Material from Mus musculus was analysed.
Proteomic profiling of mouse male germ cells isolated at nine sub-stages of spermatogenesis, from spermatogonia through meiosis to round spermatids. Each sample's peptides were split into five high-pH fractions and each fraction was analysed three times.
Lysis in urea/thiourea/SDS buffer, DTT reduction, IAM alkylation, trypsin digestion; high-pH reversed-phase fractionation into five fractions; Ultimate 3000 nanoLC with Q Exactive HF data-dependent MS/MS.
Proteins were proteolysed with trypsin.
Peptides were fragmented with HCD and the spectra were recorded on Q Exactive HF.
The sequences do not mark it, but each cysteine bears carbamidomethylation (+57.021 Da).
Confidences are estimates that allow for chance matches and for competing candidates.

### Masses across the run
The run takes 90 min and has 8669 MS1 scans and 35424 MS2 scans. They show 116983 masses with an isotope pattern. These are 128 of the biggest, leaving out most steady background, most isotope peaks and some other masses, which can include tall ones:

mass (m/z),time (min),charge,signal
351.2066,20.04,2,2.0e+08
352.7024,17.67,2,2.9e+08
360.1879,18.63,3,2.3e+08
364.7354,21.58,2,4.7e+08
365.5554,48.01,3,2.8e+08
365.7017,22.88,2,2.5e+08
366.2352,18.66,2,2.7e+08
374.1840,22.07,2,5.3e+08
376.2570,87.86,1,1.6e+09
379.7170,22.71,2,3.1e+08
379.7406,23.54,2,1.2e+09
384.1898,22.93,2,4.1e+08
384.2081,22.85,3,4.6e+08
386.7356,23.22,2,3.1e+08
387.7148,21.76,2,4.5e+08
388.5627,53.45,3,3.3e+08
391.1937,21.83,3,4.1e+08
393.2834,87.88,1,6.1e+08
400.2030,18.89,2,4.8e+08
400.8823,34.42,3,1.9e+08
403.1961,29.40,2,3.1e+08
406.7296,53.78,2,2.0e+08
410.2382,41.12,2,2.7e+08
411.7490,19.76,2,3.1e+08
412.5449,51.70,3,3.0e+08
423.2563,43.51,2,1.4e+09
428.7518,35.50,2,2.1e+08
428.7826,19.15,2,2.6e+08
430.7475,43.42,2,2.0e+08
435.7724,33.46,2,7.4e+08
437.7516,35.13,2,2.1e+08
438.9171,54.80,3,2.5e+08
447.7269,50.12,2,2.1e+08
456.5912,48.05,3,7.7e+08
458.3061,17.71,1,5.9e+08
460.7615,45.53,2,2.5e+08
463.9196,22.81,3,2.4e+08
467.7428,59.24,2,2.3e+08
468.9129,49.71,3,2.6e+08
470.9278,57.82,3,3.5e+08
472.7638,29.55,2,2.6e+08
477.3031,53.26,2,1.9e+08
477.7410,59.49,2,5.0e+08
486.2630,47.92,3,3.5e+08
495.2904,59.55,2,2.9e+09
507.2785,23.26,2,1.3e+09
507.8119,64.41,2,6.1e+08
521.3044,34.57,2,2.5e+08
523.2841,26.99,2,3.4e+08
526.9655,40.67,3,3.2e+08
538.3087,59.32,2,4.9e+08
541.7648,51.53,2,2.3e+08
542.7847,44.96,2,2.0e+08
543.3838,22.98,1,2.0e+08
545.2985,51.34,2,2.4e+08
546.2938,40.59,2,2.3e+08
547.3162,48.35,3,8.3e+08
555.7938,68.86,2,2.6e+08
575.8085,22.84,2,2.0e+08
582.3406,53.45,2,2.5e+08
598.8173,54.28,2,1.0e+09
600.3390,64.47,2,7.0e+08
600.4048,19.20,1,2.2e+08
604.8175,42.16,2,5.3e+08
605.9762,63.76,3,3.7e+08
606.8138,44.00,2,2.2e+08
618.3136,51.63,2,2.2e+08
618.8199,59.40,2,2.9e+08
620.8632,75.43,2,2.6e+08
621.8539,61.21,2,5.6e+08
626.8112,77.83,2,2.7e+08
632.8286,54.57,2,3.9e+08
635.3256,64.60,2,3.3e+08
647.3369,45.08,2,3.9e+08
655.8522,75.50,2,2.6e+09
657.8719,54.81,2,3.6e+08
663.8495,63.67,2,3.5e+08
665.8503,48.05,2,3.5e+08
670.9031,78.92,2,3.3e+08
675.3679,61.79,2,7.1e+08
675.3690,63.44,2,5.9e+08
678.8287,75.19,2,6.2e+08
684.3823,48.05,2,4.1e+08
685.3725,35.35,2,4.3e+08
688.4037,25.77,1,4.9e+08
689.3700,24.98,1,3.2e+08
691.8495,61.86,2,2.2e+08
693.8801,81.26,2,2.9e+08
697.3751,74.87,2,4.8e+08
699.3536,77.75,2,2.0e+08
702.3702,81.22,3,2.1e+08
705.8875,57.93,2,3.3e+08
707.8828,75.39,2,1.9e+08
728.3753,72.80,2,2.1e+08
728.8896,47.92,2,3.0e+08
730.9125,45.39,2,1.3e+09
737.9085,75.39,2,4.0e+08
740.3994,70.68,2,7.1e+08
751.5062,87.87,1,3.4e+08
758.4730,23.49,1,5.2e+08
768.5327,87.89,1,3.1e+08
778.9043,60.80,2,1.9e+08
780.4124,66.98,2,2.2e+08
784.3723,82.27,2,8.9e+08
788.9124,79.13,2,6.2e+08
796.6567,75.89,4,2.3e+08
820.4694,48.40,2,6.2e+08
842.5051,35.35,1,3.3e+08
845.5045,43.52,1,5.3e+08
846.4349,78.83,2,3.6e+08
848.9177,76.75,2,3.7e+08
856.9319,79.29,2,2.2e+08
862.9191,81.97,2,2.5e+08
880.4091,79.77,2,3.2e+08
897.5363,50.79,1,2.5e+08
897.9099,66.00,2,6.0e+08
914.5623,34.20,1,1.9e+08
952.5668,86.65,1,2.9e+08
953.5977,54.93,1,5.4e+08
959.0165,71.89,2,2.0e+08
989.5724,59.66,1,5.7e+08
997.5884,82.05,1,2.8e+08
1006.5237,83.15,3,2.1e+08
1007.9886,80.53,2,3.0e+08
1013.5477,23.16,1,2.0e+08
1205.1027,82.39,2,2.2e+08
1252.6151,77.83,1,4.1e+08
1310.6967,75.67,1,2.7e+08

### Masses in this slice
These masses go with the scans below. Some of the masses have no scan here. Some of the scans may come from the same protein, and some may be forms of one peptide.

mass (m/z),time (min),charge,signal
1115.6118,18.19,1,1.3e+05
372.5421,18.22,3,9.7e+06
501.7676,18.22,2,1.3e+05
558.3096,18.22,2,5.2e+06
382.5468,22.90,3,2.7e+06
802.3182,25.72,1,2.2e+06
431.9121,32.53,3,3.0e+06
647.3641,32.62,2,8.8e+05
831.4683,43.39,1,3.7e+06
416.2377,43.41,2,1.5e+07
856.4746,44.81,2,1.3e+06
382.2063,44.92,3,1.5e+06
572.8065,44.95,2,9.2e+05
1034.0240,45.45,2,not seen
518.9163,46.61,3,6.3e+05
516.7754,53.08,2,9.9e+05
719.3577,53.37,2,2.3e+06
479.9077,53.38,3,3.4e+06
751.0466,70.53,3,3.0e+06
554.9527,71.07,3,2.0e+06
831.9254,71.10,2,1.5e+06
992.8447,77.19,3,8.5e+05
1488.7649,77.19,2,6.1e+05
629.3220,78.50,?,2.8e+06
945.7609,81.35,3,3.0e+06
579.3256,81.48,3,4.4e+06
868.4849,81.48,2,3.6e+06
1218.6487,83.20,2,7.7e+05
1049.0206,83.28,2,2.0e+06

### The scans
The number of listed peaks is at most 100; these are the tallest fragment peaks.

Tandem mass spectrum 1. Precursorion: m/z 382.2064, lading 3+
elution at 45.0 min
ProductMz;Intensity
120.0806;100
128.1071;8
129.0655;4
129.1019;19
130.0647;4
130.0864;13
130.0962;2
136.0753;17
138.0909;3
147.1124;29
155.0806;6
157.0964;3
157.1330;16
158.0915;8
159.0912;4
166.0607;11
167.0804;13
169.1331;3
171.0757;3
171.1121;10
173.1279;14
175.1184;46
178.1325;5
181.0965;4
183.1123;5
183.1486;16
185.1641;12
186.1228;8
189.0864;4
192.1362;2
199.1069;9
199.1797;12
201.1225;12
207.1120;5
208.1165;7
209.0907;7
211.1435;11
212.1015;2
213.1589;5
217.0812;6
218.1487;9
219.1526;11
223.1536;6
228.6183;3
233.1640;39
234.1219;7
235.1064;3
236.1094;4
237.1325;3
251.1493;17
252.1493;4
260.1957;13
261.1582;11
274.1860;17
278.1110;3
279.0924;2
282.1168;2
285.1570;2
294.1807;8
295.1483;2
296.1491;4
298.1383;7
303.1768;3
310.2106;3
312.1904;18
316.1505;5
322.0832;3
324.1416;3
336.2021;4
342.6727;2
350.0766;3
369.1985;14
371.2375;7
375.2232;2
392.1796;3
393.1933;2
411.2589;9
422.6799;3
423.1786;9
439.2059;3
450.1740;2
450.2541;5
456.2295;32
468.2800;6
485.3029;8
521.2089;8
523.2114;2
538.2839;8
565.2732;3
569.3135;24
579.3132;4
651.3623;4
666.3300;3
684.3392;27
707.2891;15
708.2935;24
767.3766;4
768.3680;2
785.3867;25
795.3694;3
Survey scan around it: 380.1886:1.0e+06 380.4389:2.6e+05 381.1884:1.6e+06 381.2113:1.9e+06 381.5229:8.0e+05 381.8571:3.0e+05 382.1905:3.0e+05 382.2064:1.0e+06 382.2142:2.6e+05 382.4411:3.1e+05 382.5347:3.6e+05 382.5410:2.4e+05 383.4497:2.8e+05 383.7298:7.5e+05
Top hit: FIVTDLSGHR (prob. 0.99)
Ions assigned: imm F (120.0806), y1 (175.1184), a2 (233.1640), y4 (456.2295), y6 (684.3392), y7 (785.3867), y5 (569.3135), y3 (369.1985), b2 (261.1582), y1-NH3 (158.0915), internal-VTD-H2O (298.1383), internal-VTD (316.1505), y7-H2O (767.3766), y4-NH3 (439.2059), y6-H2O (666.3300), y4^2 (228.6183), y2-NH3 (295.1483), y5^2 (285.1570), internal-SGH (282.1168), y7^2 (393.1933), y6^2 (342.6727)

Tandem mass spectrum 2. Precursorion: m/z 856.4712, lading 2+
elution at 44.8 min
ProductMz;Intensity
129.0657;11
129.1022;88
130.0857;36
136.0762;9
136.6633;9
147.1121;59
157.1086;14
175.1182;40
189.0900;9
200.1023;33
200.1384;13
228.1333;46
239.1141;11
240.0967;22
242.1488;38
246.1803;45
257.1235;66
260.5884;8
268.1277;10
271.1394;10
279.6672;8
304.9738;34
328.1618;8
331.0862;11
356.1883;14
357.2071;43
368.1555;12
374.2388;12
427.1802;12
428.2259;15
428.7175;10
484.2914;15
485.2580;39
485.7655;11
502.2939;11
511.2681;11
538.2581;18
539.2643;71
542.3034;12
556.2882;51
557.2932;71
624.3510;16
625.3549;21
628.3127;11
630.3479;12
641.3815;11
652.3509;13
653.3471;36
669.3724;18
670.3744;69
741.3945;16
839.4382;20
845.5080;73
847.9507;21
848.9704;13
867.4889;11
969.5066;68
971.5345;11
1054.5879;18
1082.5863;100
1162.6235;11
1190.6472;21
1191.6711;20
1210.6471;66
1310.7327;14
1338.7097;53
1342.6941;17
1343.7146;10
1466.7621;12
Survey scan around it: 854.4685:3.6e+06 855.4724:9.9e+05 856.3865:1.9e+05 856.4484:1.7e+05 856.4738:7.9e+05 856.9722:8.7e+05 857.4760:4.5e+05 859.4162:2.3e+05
Top hit: RQSQQLDLLQQQVK (prob. 0.99)
Ions assigned: b9 (1082.5863), y1-H2O (129.1022), b8 (969.5066), b10 (1210.6471), y1 (147.1121), b11 (1338.7097), y2 (246.1803), y3-NH3 (357.2071), b8^2 (485.2580), y1-NH3 (130.0857), parent-NH3^2 (847.9507), a9 (1054.5879), b6 (741.3945), internal-QQV (356.1883), b12 (1466.7621), y5 (630.3479), y3 (374.2388), b5 (628.3127), y4 (502.2939), y8 (971.5345), b7^2 (428.7175)

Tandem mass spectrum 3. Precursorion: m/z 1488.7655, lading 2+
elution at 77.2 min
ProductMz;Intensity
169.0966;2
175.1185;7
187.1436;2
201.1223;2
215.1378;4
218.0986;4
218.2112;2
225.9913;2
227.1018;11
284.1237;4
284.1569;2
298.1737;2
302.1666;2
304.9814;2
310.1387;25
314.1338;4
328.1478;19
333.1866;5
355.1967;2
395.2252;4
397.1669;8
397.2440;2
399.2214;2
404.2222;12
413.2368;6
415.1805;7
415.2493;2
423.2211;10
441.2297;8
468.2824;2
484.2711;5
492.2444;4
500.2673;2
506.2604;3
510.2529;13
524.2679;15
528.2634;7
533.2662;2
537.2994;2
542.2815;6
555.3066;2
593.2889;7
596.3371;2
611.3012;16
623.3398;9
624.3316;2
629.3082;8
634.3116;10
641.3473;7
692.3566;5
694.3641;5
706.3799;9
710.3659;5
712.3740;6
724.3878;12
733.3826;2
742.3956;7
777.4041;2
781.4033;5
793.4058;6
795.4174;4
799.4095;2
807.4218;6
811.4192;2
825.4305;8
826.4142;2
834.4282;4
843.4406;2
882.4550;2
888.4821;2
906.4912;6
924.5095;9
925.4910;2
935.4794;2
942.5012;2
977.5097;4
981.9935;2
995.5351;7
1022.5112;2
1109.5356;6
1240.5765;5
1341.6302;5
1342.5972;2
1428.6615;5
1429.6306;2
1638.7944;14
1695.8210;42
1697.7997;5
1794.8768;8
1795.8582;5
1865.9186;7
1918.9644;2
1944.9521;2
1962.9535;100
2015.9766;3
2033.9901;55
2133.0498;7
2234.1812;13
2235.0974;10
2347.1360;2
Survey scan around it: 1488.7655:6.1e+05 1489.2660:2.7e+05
Top hit: TLSPETITVAPAVGPLSTMSSTTVTEAGTR picked at isotope +1 (prob. 0.99)
Ions assigned: y20 (1962.9535), y21 (2033.9901), y17 (1695.8210), internal-PET-H2O (310.1387), internal-PET (328.1478), b6-H2O (611.3012), y16 (1638.7944), b5-H2O (510.2529), b7-H2O (724.3878), y4 (404.2222), internal-PE (227.1018), y6 (634.3116), b9-H2O (924.5095), y18 (1794.8768), b6 (629.3082), b8-H2O (825.4305), internal-PETI (441.2297), b10-H2O (995.5351), b7 (742.3956), internal-PETITV (641.3473), y22 (2133.0498), b5 (528.2634), internal-SPET (415.1805), y1 (175.1185), y19 (1865.9186), y11 (1109.5356), internal-PETIT (542.2815), y12 (1240.5765), y13 (1341.6302), y14 (1428.6615), y3 (333.1866), internal-SPE (314.1338), b2 (215.1378), y8 (834.4282), y21-H2O (2015.9766), b9 (942.5012), y9 (935.4794), y7 (733.3826), a2 (187.1436), internal-LSP (298.1737), internal-GPLS (355.1967), y10 (1022.5112), y20-H2O (1944.9521), y20^2 (981.9935), b3-H2O (284.1569), a5 (500.2673), internal-AP (169.0966), internal-LS (201.1223), y5 (533.2662), b3 (302.1666), b8 (843.4406), b4 (399.2214)

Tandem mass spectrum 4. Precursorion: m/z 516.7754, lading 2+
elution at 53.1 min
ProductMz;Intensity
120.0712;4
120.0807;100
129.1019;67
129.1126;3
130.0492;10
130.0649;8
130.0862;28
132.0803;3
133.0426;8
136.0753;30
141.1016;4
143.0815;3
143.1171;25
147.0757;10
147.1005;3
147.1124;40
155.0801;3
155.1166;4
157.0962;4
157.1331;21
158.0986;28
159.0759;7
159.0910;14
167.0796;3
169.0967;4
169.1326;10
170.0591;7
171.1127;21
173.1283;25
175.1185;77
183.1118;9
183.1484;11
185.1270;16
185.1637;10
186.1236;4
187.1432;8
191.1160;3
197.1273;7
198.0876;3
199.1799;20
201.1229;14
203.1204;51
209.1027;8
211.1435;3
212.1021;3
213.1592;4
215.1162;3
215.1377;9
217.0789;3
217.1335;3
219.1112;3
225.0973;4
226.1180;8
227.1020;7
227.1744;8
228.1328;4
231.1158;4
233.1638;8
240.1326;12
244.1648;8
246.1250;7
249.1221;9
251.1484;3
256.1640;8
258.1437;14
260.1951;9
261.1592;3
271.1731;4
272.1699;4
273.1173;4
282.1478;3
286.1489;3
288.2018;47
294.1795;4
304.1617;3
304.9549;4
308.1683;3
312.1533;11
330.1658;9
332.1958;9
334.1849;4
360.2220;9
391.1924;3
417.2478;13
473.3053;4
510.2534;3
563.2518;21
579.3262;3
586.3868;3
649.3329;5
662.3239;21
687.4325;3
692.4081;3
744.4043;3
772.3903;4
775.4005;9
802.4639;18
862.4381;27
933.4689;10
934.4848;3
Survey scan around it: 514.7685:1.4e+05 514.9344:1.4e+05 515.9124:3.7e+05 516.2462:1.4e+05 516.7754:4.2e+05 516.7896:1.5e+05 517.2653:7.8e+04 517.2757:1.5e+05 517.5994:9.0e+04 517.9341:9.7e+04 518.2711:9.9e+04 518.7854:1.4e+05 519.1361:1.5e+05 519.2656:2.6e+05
Top hit: VASLVSWDR (prob. 0.99)
Ions assigned: y1 (175.1185), y7 (862.4381), a2 (143.1171), b2 (171.1127), y4 (563.2518), y5 (662.3239), imm W (159.0910), b3 (258.1437), b3-H2O (240.1326), y8 (933.4689), y6 (775.4005), y2-NH3 (273.1173), imm R (129.1126)

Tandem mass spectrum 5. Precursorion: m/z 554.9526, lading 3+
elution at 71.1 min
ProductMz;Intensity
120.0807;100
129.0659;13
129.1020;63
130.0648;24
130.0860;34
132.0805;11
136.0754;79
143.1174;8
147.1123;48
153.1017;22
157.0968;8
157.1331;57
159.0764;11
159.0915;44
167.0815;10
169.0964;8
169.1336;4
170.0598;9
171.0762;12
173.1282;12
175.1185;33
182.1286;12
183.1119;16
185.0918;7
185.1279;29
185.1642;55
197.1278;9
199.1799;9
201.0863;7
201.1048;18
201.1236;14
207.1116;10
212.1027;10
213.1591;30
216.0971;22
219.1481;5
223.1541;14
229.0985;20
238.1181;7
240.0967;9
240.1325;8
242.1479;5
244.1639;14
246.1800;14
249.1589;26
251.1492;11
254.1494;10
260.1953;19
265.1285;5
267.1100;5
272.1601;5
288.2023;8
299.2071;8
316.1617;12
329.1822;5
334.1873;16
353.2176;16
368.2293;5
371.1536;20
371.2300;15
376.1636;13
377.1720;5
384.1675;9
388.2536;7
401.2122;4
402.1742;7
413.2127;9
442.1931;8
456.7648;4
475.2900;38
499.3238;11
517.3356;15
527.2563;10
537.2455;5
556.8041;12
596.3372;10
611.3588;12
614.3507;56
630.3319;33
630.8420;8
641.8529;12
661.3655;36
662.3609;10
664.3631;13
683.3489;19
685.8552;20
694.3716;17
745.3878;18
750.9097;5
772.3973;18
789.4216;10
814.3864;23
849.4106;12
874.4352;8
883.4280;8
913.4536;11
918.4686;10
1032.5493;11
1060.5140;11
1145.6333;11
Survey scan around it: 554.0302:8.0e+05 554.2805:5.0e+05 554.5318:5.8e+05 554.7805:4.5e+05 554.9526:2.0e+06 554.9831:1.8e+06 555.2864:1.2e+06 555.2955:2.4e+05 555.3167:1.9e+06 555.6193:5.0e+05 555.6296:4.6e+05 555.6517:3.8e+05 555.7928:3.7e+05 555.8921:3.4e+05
Top hit: KGISLN(+0.98)MEQWSQLK (prob. 0.99)
Ions assigned: y1-H2O (129.1020), b6 (614.3507), y1 (147.1123), imm W (159.0915), y4 (475.2900), y5 (661.3655), y1-NH3 (130.0860), y2 (260.1953), b7 (745.3878), y6-NH3 (772.3973), y3-NH3 (371.2300), b5 (499.3238), y6 (789.4216), b6-H2O (596.3372), y7 (918.4686), internal-QWS-H2O (384.1675), b8 (874.4352), b3 (299.2071), b2-NH3 (169.0964), y3 (388.2536), internal-QWS (402.1742), b4-H2O (368.2293), internal-SQL (329.1822)

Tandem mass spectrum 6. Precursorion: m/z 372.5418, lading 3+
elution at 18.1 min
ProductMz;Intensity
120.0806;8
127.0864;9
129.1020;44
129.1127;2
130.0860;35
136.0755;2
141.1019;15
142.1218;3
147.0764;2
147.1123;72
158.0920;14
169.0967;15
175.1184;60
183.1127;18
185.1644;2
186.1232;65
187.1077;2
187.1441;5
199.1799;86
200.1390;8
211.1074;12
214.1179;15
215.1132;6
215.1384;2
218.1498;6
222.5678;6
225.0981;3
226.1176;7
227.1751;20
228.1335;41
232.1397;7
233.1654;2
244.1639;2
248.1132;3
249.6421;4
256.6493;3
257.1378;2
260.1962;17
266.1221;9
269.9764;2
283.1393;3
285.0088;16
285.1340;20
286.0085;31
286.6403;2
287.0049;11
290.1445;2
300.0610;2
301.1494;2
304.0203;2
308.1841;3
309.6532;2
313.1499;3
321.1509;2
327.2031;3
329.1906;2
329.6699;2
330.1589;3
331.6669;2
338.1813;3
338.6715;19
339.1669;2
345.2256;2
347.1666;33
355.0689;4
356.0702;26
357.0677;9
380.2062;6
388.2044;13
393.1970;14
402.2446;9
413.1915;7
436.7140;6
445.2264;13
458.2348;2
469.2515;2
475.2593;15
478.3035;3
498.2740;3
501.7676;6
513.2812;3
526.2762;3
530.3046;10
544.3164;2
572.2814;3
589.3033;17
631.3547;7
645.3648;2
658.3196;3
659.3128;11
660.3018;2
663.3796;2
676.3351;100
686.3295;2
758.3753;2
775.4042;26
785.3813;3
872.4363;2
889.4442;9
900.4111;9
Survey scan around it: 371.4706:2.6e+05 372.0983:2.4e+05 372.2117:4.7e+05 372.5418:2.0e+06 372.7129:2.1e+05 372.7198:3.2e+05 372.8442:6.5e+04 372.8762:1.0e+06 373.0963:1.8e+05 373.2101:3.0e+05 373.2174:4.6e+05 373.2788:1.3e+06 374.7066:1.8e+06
Top hit: ILNVSNKGDR (prob. 0.99)
Ions assigned: y6 (676.3351), a2 (199.1799), internal-KG (186.1232), y1 (175.1184), internal-LN (228.1335), y3 (347.1666), y7 (775.4042), b2 (227.1751), y6^2 (338.6715), y5 (589.3033), internal-NV (214.1179), y4 (475.2593), internal-VS-H2O (169.0967), y1-NH3 (158.0920), y7^2 (388.2044), y8^2 (445.2264), y6-NH3 (659.3128), y8 (889.4442), internal-LN-CO (200.1390), y9^2 (501.7676), y8-NH3^2 (436.7140), y6-H2O (658.3196), y5-NH3 (572.2814), y6-NH3^2 (330.1589), internal-LNV (327.2031), internal-NVS-H2O (283.1393), y4-NH3 (458.2348), internal-VS (187.1077), internal-NVS (301.1494), y5-NH3^2 (286.6403), imm R (129.1127), y2 (290.1445), y6-H2O^2 (329.6699), y7-NH3 (758.3753)
Further peaks fit a co-eluting peptide: LTQGIGR (2+, m/z 372.72): b2 (215.1384), y2 (232.1397), y3 (345.2256), y4 (402.2446), y5 (530.3046), y6 (631.3547)

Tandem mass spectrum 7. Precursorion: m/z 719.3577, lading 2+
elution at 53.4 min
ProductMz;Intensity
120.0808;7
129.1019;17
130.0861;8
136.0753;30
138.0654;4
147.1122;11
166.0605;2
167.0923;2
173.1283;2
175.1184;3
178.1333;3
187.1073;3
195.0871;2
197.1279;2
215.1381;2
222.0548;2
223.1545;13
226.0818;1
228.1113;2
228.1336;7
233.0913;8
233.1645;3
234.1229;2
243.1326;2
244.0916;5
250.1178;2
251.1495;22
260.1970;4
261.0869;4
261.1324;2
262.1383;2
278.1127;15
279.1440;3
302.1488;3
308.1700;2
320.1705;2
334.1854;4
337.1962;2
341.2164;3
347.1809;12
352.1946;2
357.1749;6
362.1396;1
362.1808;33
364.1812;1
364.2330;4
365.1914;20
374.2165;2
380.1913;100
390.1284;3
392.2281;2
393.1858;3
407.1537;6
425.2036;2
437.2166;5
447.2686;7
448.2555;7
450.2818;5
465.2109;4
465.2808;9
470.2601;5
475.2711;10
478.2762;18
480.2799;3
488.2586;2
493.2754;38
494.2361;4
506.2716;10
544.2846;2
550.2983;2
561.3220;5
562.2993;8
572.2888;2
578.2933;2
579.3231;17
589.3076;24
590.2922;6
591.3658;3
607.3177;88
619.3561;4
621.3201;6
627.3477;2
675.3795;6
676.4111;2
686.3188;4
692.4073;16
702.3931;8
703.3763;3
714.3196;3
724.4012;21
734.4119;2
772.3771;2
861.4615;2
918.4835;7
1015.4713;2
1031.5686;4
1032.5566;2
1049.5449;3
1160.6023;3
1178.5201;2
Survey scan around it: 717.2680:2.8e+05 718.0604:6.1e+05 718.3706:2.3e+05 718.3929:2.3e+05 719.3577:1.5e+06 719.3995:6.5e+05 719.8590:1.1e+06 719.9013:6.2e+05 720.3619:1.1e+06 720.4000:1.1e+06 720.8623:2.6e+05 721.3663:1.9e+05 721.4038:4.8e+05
Top hit: YNELGHPFGYLK (prob. 0.99)
Ions assigned: imm Y (136.0753), y6 (724.4012), y1-H2O (129.1019), b2 (278.1127), y1 (147.1122), y1-NH3 (130.0861), y8 (918.4835), imm F (120.0808), b3 (407.1537), a6 (686.3188), y9 (1031.5686), y2 (260.1970), b2-NH3 (261.0869), b6 (714.3196), y4 (480.2799), b3-NH3 (390.1284), y10 (1160.6023), b10 (1178.5201), y5 (627.3477), a2 (250.1178), b9 (1015.4713), y10-NH3^2 (572.2888), y7 (861.4615)

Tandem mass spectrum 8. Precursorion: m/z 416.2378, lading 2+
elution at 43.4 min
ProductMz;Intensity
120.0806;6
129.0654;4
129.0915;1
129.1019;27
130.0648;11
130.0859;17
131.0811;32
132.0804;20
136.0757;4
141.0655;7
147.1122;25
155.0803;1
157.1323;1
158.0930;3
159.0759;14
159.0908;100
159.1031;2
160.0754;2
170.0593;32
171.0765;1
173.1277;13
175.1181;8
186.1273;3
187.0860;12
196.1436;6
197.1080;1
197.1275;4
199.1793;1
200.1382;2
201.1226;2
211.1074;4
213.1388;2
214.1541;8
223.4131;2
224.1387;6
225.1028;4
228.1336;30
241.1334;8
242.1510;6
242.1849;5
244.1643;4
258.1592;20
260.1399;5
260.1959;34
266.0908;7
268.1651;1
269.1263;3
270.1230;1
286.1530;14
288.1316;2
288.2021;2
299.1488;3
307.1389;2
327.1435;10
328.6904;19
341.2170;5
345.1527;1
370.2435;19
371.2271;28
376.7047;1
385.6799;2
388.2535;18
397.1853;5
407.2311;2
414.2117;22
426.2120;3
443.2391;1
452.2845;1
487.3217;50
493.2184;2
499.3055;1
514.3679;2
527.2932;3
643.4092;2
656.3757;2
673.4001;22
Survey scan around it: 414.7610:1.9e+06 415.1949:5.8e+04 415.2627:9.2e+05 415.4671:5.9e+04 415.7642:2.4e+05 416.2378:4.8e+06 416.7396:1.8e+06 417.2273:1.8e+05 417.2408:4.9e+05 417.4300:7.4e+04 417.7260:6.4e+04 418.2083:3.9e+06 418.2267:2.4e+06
Top hit: GTWVQLK (prob. 0.99)
Ions assigned: imm W (159.0908), y4 (487.3217), y2 (260.1959), a2 (131.0811), internal-VQ (228.1336), y3-NH3 (371.2271), y1-H2O (129.1019), y1 (147.1122), internal-WVQ (414.2117), y5 (673.4001), internal-WV-CO (258.1592), y3-H2O (370.2435), y5-NH3^2 (328.6904), y3 (388.2535), y1-NH3 (130.0859), b2 (159.0759), internal-WV (286.1530), b3-H2O (327.1435), internal-QL-CO (214.1541), b2-H2O (141.0655), internal-QL (242.1510), internal-VQL (341.2170), internal-TW-CO (260.1399), y2-H2O (242.1849), y4^2 (244.1643), b4-H2O (426.2120), internal-WVQL (527.2932), y5-NH3 (656.3757), internal-TW (288.1316), parent-H2O^2 (407.2311), internal-VQ-CO (200.1382), b3 (345.1527), internal-TW-H2O (270.1230)

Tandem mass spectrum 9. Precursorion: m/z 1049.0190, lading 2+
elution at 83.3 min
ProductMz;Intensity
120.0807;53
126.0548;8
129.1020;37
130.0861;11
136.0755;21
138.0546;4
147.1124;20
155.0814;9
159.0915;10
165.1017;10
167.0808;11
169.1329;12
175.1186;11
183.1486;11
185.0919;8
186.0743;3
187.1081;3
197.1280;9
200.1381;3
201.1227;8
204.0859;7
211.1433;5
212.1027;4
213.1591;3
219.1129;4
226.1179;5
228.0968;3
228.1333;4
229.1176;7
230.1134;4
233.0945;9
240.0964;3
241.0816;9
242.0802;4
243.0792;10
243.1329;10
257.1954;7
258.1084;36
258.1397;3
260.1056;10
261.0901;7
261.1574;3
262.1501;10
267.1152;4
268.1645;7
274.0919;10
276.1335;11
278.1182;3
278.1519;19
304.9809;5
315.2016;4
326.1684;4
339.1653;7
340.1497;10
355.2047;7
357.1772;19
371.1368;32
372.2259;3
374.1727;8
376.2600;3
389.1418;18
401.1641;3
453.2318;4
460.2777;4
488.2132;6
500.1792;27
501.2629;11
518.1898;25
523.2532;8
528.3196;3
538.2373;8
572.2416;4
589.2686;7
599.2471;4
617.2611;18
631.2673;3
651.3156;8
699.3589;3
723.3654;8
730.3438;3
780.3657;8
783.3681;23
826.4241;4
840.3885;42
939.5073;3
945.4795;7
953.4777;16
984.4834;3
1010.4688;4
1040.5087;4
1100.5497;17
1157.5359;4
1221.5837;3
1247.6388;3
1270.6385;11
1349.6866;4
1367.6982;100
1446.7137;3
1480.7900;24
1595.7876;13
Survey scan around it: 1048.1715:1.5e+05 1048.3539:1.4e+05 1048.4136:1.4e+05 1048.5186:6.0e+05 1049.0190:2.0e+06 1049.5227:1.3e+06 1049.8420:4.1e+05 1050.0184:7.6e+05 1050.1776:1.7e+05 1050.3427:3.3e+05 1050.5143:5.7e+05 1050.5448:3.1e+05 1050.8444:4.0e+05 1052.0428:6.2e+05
Top hit: EMQEVLPGLFLGPYSSAMK (prob. 0.99)
Ions assigned: y13 (1367.6982), imm F (120.0807), y8 (840.3885), y1-H2O (129.1020), internal-QE (258.1084), b3-H2O (371.1368), b4-H2O (500.1792), b4 (518.1898), y14 (1480.7900), y7 (783.3681), imm Y (136.0755), y1 (147.1124), y2 (278.1519), internal-QEV (357.1772), b3 (389.1418), b5 (617.2611), y10 (1100.5497), y9 (953.4777), y12 (1270.6385), y1-NH3 (130.0861), internal-LP-CO (183.1486), internal-MQ (260.1056), b2-H2O (243.0792), internal-PG (155.0814), a2 (233.0945), internal-EV-CO (201.1227), y5 (523.2532), internal-QEV-H2O (339.1653), internal-EV (229.1176), internal-LPG (268.1645), b2 (261.0901), internal-MQEV (488.2132), internal-LP (211.1433), y13-H2O (1349.6866), b5-H2O (599.2471), parent-NH3^2 (1040.5087), internal-QE-CO (230.1134), internal-LF (261.1574), internal-PGLFL (528.3196), b6 (730.3438), internal-VL (213.1591), internal-QE-H2O (240.0964), y18^2 (984.4834)

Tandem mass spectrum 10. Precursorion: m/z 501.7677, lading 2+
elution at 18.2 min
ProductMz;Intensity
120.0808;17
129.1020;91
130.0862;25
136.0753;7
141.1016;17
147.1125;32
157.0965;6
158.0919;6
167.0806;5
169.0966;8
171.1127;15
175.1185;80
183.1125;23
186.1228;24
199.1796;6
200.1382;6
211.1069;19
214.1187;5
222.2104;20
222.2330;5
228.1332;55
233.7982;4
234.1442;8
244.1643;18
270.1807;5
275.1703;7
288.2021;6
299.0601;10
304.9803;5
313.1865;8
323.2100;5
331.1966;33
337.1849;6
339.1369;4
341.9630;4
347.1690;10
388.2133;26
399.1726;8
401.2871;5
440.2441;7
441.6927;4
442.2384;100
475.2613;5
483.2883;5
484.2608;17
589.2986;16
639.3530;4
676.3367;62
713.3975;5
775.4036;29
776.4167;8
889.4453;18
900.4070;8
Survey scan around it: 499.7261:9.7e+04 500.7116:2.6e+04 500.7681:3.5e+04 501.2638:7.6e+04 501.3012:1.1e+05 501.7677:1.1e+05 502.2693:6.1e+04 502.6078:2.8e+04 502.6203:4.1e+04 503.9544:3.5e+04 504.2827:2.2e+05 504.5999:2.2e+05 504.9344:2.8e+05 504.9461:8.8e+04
Compared with scan 6, the neutral mass is about 113.08 Da lighter. The two peak together, so the shorter may have broken off the longer in the ion source. Recurring here: scan 6's y1, y3, y4, y5, y6, y7 and y8.
Top hit: LNVSNKGDR (prob. 0.99)
Ions assigned: y1 (175.1185), y6 (676.3367), b2 (228.1332), y7 (775.4036), b2-NH3 (211.1069), y8 (889.4453), y5 (589.2986), y3 (347.1690), y1-NH3 (158.0919), a2 (200.1382), b7 (713.3975), y4 (475.2613), b6-NH3 (639.3530)

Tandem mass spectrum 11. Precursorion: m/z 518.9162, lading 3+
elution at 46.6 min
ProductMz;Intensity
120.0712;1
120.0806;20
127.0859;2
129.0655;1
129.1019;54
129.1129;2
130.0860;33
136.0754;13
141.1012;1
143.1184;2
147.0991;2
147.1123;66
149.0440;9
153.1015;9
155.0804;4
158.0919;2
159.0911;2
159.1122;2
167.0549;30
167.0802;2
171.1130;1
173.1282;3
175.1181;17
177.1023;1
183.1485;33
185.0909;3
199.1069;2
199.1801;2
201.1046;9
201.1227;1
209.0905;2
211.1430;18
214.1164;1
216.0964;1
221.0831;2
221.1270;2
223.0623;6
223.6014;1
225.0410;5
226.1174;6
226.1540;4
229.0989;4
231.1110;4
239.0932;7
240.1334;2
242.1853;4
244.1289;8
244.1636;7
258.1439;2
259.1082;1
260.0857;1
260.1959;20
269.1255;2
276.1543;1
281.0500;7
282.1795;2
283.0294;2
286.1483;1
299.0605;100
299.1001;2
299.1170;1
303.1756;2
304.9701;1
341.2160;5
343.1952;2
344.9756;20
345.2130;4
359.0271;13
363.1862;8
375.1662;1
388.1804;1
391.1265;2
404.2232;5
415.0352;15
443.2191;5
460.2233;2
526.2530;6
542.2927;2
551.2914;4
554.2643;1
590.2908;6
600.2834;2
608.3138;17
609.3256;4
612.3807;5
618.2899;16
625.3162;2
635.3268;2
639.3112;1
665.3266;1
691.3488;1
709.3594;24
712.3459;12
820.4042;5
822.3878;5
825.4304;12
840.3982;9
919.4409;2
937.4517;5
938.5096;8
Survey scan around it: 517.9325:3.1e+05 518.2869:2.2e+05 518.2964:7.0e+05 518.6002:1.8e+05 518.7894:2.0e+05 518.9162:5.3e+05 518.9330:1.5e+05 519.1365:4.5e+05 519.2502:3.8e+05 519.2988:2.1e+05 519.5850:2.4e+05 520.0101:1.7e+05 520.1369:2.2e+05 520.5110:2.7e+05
Top hit: KDSGMVPMTGFTQR (prob. 0.99)
Ions assigned: y6 (709.3594), imm F (120.0806), y5 (608.3138), y1 (175.1181), b6 (618.2899), y7 (840.3982), b2 (244.1289), a6 (590.2908), b2-H2O (226.1174), y3 (404.2232), y8 (937.4517), y7-H2O (822.3878), y4 (551.2914), y1-NH3 (158.0919), y8-H2O^2 (460.2233), y8-H2O (919.4409), y2 (303.1756), imm R (129.1129), b6-H2O (600.2834), b4 (388.1804), y2-NH3 (286.1483), y6-H2O (691.3488)

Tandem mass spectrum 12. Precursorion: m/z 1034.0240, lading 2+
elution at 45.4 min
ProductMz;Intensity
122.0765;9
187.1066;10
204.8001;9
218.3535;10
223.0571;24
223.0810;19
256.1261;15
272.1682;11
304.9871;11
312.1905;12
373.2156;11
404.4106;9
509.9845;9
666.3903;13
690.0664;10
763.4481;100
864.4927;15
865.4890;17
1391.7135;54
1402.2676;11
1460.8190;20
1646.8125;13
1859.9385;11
Top hit: FSVSPASPSSQQTPPPVTPR (prob. 0.90)
Ions assigned: y7 (763.4481), y13 (1391.7135), y8 (864.4927), internal-SPA (256.1261), y6 (666.3903), y16 (1646.8125), y3 (373.2156), y2 (272.1682), internal-SV (187.1066)

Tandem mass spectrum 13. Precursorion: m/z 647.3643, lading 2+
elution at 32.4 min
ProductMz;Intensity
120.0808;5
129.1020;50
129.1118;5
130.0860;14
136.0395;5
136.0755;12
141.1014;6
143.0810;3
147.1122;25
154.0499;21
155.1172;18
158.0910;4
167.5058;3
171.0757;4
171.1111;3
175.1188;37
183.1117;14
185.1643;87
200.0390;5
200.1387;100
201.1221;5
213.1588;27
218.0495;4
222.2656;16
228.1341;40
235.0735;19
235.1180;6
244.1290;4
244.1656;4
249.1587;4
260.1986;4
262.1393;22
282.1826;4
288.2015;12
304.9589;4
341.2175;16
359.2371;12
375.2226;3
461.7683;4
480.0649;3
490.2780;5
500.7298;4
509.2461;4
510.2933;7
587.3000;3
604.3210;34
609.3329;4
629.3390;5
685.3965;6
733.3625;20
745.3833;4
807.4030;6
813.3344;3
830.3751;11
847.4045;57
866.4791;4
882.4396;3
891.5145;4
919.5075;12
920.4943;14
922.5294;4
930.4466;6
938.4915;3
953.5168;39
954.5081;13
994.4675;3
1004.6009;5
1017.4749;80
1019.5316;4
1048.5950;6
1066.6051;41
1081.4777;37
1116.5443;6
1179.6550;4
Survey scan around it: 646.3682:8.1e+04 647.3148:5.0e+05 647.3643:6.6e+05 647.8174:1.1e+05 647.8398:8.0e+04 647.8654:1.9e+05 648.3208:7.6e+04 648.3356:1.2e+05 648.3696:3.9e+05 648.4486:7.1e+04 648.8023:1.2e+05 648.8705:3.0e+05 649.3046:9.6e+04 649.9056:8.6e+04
Top hit: NLLSTRPHIDK (prob. 0.99)
Ions assigned: a2 (200.1387), y1-H2O (129.1020), y9 (1066.6051), b2 (228.1341), y8 (953.5168), y1 (147.1122), y2 (262.1393), b3 (341.2175), y1-NH3 (130.0860), b8 (919.5075), b6 (685.3965), y9-H2O (1048.5950), imm R (129.1118), a8 (891.5145), y7 (866.4791), y2-H2O (244.1290), y5 (609.3329), y3 (375.2226)

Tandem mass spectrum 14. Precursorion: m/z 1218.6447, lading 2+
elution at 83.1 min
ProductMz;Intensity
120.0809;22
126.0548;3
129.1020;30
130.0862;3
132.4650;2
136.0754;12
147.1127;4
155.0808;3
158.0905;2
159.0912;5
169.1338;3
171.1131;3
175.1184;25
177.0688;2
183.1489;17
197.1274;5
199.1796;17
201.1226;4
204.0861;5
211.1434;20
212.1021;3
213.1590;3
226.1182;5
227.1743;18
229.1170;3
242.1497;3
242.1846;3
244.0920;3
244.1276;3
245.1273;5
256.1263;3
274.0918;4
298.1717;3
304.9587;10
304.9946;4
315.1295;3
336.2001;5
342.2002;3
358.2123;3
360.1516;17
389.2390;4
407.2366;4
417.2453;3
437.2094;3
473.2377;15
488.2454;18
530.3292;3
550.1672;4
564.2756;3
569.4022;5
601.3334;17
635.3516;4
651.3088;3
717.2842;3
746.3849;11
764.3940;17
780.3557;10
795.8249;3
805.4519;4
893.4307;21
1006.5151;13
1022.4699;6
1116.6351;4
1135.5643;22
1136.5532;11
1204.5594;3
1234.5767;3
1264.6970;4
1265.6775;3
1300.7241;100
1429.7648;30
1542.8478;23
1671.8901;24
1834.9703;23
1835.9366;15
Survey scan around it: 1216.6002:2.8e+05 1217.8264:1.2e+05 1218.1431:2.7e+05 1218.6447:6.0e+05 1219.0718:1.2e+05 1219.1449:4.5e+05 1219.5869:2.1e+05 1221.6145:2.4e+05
Top hit: LPFDKYELEPSPLTQFILER picked at isotope +1 (prob. 0.99)
Ions assigned: y11 (1300.7241), y12 (1429.7648), y1 (175.1184), y14 (1671.8901), y13 (1542.8478), y15 (1834.9703), b9 (1135.5643), imm F (120.0809), b7 (893.4307), b2 (211.1434), internal-PFDK (488.2454), internal-IL (227.1743), b6 (764.3940), a2 (183.1489), b5 (601.3334), internal-PFD (360.1516), internal-IL-CO (199.1796), b4 (473.2377), b8 (1006.5151), imm Y (136.0754), b6-H2O (746.3849), internal-PFDKYE (780.3557), internal-PF (245.1273), y9 (1116.6351), y6 (805.4519), internal-PFDKY (651.3088), y4 (530.3292), y3 (417.2453), internal-DK (244.1276), b3 (358.2123), y1-NH3 (158.0905)

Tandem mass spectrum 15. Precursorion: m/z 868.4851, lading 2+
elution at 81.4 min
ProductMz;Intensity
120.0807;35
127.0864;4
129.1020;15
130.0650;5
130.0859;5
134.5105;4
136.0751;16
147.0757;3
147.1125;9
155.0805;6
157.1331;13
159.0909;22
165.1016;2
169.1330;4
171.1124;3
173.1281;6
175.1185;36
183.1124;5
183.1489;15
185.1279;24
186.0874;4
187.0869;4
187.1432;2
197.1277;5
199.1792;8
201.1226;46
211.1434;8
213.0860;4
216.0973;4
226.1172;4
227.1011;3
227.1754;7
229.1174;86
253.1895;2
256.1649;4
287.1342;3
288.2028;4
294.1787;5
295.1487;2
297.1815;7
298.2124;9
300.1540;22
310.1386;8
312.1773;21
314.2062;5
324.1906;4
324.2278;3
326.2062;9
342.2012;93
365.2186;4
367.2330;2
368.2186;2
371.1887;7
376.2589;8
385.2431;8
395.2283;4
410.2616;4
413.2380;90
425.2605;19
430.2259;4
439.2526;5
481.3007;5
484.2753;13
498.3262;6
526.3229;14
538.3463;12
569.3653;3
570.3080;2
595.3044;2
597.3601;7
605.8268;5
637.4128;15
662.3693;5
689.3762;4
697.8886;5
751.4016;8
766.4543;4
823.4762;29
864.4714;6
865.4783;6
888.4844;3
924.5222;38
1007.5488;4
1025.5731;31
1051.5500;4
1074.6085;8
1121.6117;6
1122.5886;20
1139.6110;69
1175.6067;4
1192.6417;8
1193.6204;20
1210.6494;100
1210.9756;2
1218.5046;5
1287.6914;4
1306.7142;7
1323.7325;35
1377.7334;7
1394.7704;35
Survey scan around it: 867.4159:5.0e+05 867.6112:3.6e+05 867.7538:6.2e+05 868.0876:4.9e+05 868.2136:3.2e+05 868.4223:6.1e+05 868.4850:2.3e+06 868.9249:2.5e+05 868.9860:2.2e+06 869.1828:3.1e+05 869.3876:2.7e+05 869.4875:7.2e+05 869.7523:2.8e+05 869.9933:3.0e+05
Top hit: DLIALANTTGEVLLHR (prob. 0.99)
Ions assigned: y11 (1210.6494), b3 (342.2012), b4 (413.2380), b2 (229.1174), y10 (1139.6110), a2 (201.1226), y8 (924.5222), y1 (175.1185), y13 (1394.7704), y12 (1323.7325), y9 (1025.5731), y7 (823.4762), internal-IA (185.1279), y2 (312.1773), y10-NH3 (1122.5886), y11-NH3 (1193.6204), y3 (425.2605), y5 (637.4128), b5 (526.3229), internal-IA-CO (157.1331), y4 (538.3463), internal-LIA (298.2124), a4 (385.2431), internal-LI-CO (199.1792), y11-H2O (1192.6417), y12-NH3 (1306.7142), y13-NH3 (1377.7334), internal-LI (227.1754), b6 (597.3601), y10-H2O (1121.6117), a5 (498.3262), a3 (314.2062), y13^2 (697.8886), y12^2 (662.3693), y11^2 (605.8268), y6 (766.4543), internal-ALA (256.1649), internal-NT (216.0973), internal-AN (186.0874), b3-H2O (324.1906), y13-NH3^2 (689.3762), b4-H2O (395.2283), internal-ANT (287.1342), a6 (569.3653), y10^2 (570.3080), y2-NH3 (295.1487)

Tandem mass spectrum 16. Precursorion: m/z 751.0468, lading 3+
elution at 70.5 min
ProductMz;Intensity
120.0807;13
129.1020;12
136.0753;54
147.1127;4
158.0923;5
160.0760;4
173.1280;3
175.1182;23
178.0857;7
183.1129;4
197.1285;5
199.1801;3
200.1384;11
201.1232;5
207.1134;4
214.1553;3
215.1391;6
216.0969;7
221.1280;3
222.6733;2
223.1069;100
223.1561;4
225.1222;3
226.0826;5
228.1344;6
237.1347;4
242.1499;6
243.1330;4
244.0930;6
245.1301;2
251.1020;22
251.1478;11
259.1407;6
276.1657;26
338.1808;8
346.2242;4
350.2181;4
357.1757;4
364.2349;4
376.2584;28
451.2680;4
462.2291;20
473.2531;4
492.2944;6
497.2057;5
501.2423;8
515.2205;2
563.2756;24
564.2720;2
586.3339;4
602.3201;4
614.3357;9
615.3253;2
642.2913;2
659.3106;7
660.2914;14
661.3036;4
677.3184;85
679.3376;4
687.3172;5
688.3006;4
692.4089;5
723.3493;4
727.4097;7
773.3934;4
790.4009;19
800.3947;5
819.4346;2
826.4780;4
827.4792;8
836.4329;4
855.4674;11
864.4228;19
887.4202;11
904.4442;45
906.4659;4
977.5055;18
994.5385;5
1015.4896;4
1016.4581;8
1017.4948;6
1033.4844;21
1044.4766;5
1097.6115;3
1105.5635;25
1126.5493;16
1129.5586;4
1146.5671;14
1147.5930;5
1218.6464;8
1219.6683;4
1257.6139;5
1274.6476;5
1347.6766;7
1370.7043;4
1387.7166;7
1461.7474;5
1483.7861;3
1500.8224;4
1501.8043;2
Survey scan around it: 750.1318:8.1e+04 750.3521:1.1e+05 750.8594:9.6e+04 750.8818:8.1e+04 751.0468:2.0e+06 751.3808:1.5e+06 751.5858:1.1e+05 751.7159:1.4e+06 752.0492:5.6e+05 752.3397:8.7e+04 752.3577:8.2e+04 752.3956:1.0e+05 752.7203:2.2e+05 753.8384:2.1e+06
Top hit: SYYTVHLLQLENINTGETR (prob. 0.99)
Ions assigned: a2 (223.1069), y6 (677.3184), imm Y (136.0753), y8 (904.4442), y2 (276.1657), b9 (1105.5635), y5 (563.2756), y1 (175.1182), b2 (251.1020), y9 (1033.4844), y4 (462.2291), y7 (790.4009), b7 (864.4228), b8 (977.5055), y6-NH3 (660.2914), y10 (1146.5671), internal-NI-CO (200.1384), internal-HL (251.1478), y8-NH3 (887.4202), y9-NH3 (1016.4581), b10 (1218.6464), internal-TVH (338.1808), internal-YTVH (501.2423), y12 (1387.7166), y6-H2O (659.3106), internal-NT (216.0969), y2-NH3 (259.1407), internal-NI (228.1344), internal-LQ (242.1499), internal-HLLQ (492.2944), internal-LE-CO (215.1391), internal-EN (244.0930), y11-NH3 (1257.6139), internal-EN-H2O (226.0826), y1-NH3 (158.0923), b4-H2O (497.2057), internal-TV (201.1232), internal-TVHL (451.2680), internal-LEN (357.1757), internal-TV-H2O (183.1129), internal-HLL (364.2349), a7 (836.4329), internal-VHL (350.2181), internal-LE (243.1330), internal-HL-CO (223.1561), internal-VH (237.1347), internal-LQ-CO (214.1553), internal-LE-H2O (225.1222), internal-TV-CO (173.1280), y14^2 (819.4346)

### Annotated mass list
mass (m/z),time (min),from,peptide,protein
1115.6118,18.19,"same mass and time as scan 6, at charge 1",ILNVSNKGDR,Wnk1
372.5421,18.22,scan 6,ILNVSNKGDR,Wnk1
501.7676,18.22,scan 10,LNVSNKGDR,Wnk1
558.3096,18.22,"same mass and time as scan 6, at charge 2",ILNVSNKGDR,Wnk1
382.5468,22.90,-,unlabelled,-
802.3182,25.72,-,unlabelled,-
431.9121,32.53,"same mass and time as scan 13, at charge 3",NLLSTRPHIDK,Armc8
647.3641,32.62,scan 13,NLLSTRPHIDK,Armc8
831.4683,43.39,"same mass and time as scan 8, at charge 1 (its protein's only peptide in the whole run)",GTWVQLK,Rpl21 (rests on one peptide)
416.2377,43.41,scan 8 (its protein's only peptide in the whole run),GTWVQLK,Rpl21 (rests on one peptide)
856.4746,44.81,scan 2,RQSQQLDLLQQQVK,Rai14
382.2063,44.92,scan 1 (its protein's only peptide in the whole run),FIVTDLSGHR,Rc3h2 (rests on one peptide)
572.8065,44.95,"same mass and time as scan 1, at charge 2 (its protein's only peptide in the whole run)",FIVTDLSGHR,Rc3h2 (rests on one peptide)
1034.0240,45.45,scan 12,FSVSPASPSSQQTPPPVTPR,Dock1
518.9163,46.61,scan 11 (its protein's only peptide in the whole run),KDSGMVPMTGFTQR,Mkln1 (rests on one peptide)
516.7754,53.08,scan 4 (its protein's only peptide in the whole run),VASLVSWDR,Fan1 (rests on one peptide)
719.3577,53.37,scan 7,YNELGHPFGYLK,Ints6
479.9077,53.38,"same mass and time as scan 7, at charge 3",YNELGHPFGYLK,Ints6
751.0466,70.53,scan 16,SYYTVHLLQLENINTGETR,Ptpn2
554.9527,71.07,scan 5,KGISLN(+0.98)MEQWSQLK,Sub1
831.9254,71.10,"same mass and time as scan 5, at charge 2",KGISLN(+0.98)MEQWSQLK,Sub1
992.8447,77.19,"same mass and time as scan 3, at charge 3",TLSPETITVAPAVGPLSTMSSTTVTEAGTR picked at isotope +1,Wnk1
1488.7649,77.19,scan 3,TLSPETITVAPAVGPLSTMSSTTVTEAGTR picked at isotope +1,Wnk1
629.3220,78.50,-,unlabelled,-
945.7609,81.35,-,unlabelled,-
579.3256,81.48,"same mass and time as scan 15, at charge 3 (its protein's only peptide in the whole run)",DLIALANTTGEVLLHR,Anapc4 (rests on one peptide)
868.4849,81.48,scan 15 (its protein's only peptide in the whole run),DLIALANTTGEVLLHR,Anapc4 (rests on one peptide)
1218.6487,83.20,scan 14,LPFDKYELEPSPLTQFILER picked at isotope +1,Ints6
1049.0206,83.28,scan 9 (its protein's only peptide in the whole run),EMQEVLPGLFLGPYSSAMK,Styx (rests on one peptide)

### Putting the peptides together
- Scans 3, 6 and 10: 3 peptides of Serine/threonine-protein kinase WNK1 (Wnk1, P83741). These scans cover residues 1117-1126 and 1801-1830 of its 2377 residues.
- Scans 7 and 14: 2 peptides of Integrator complex subunit 6 (Ints6, Q6PCM2). These scans cover residues 322-341 and 358-369 of its 883 residues.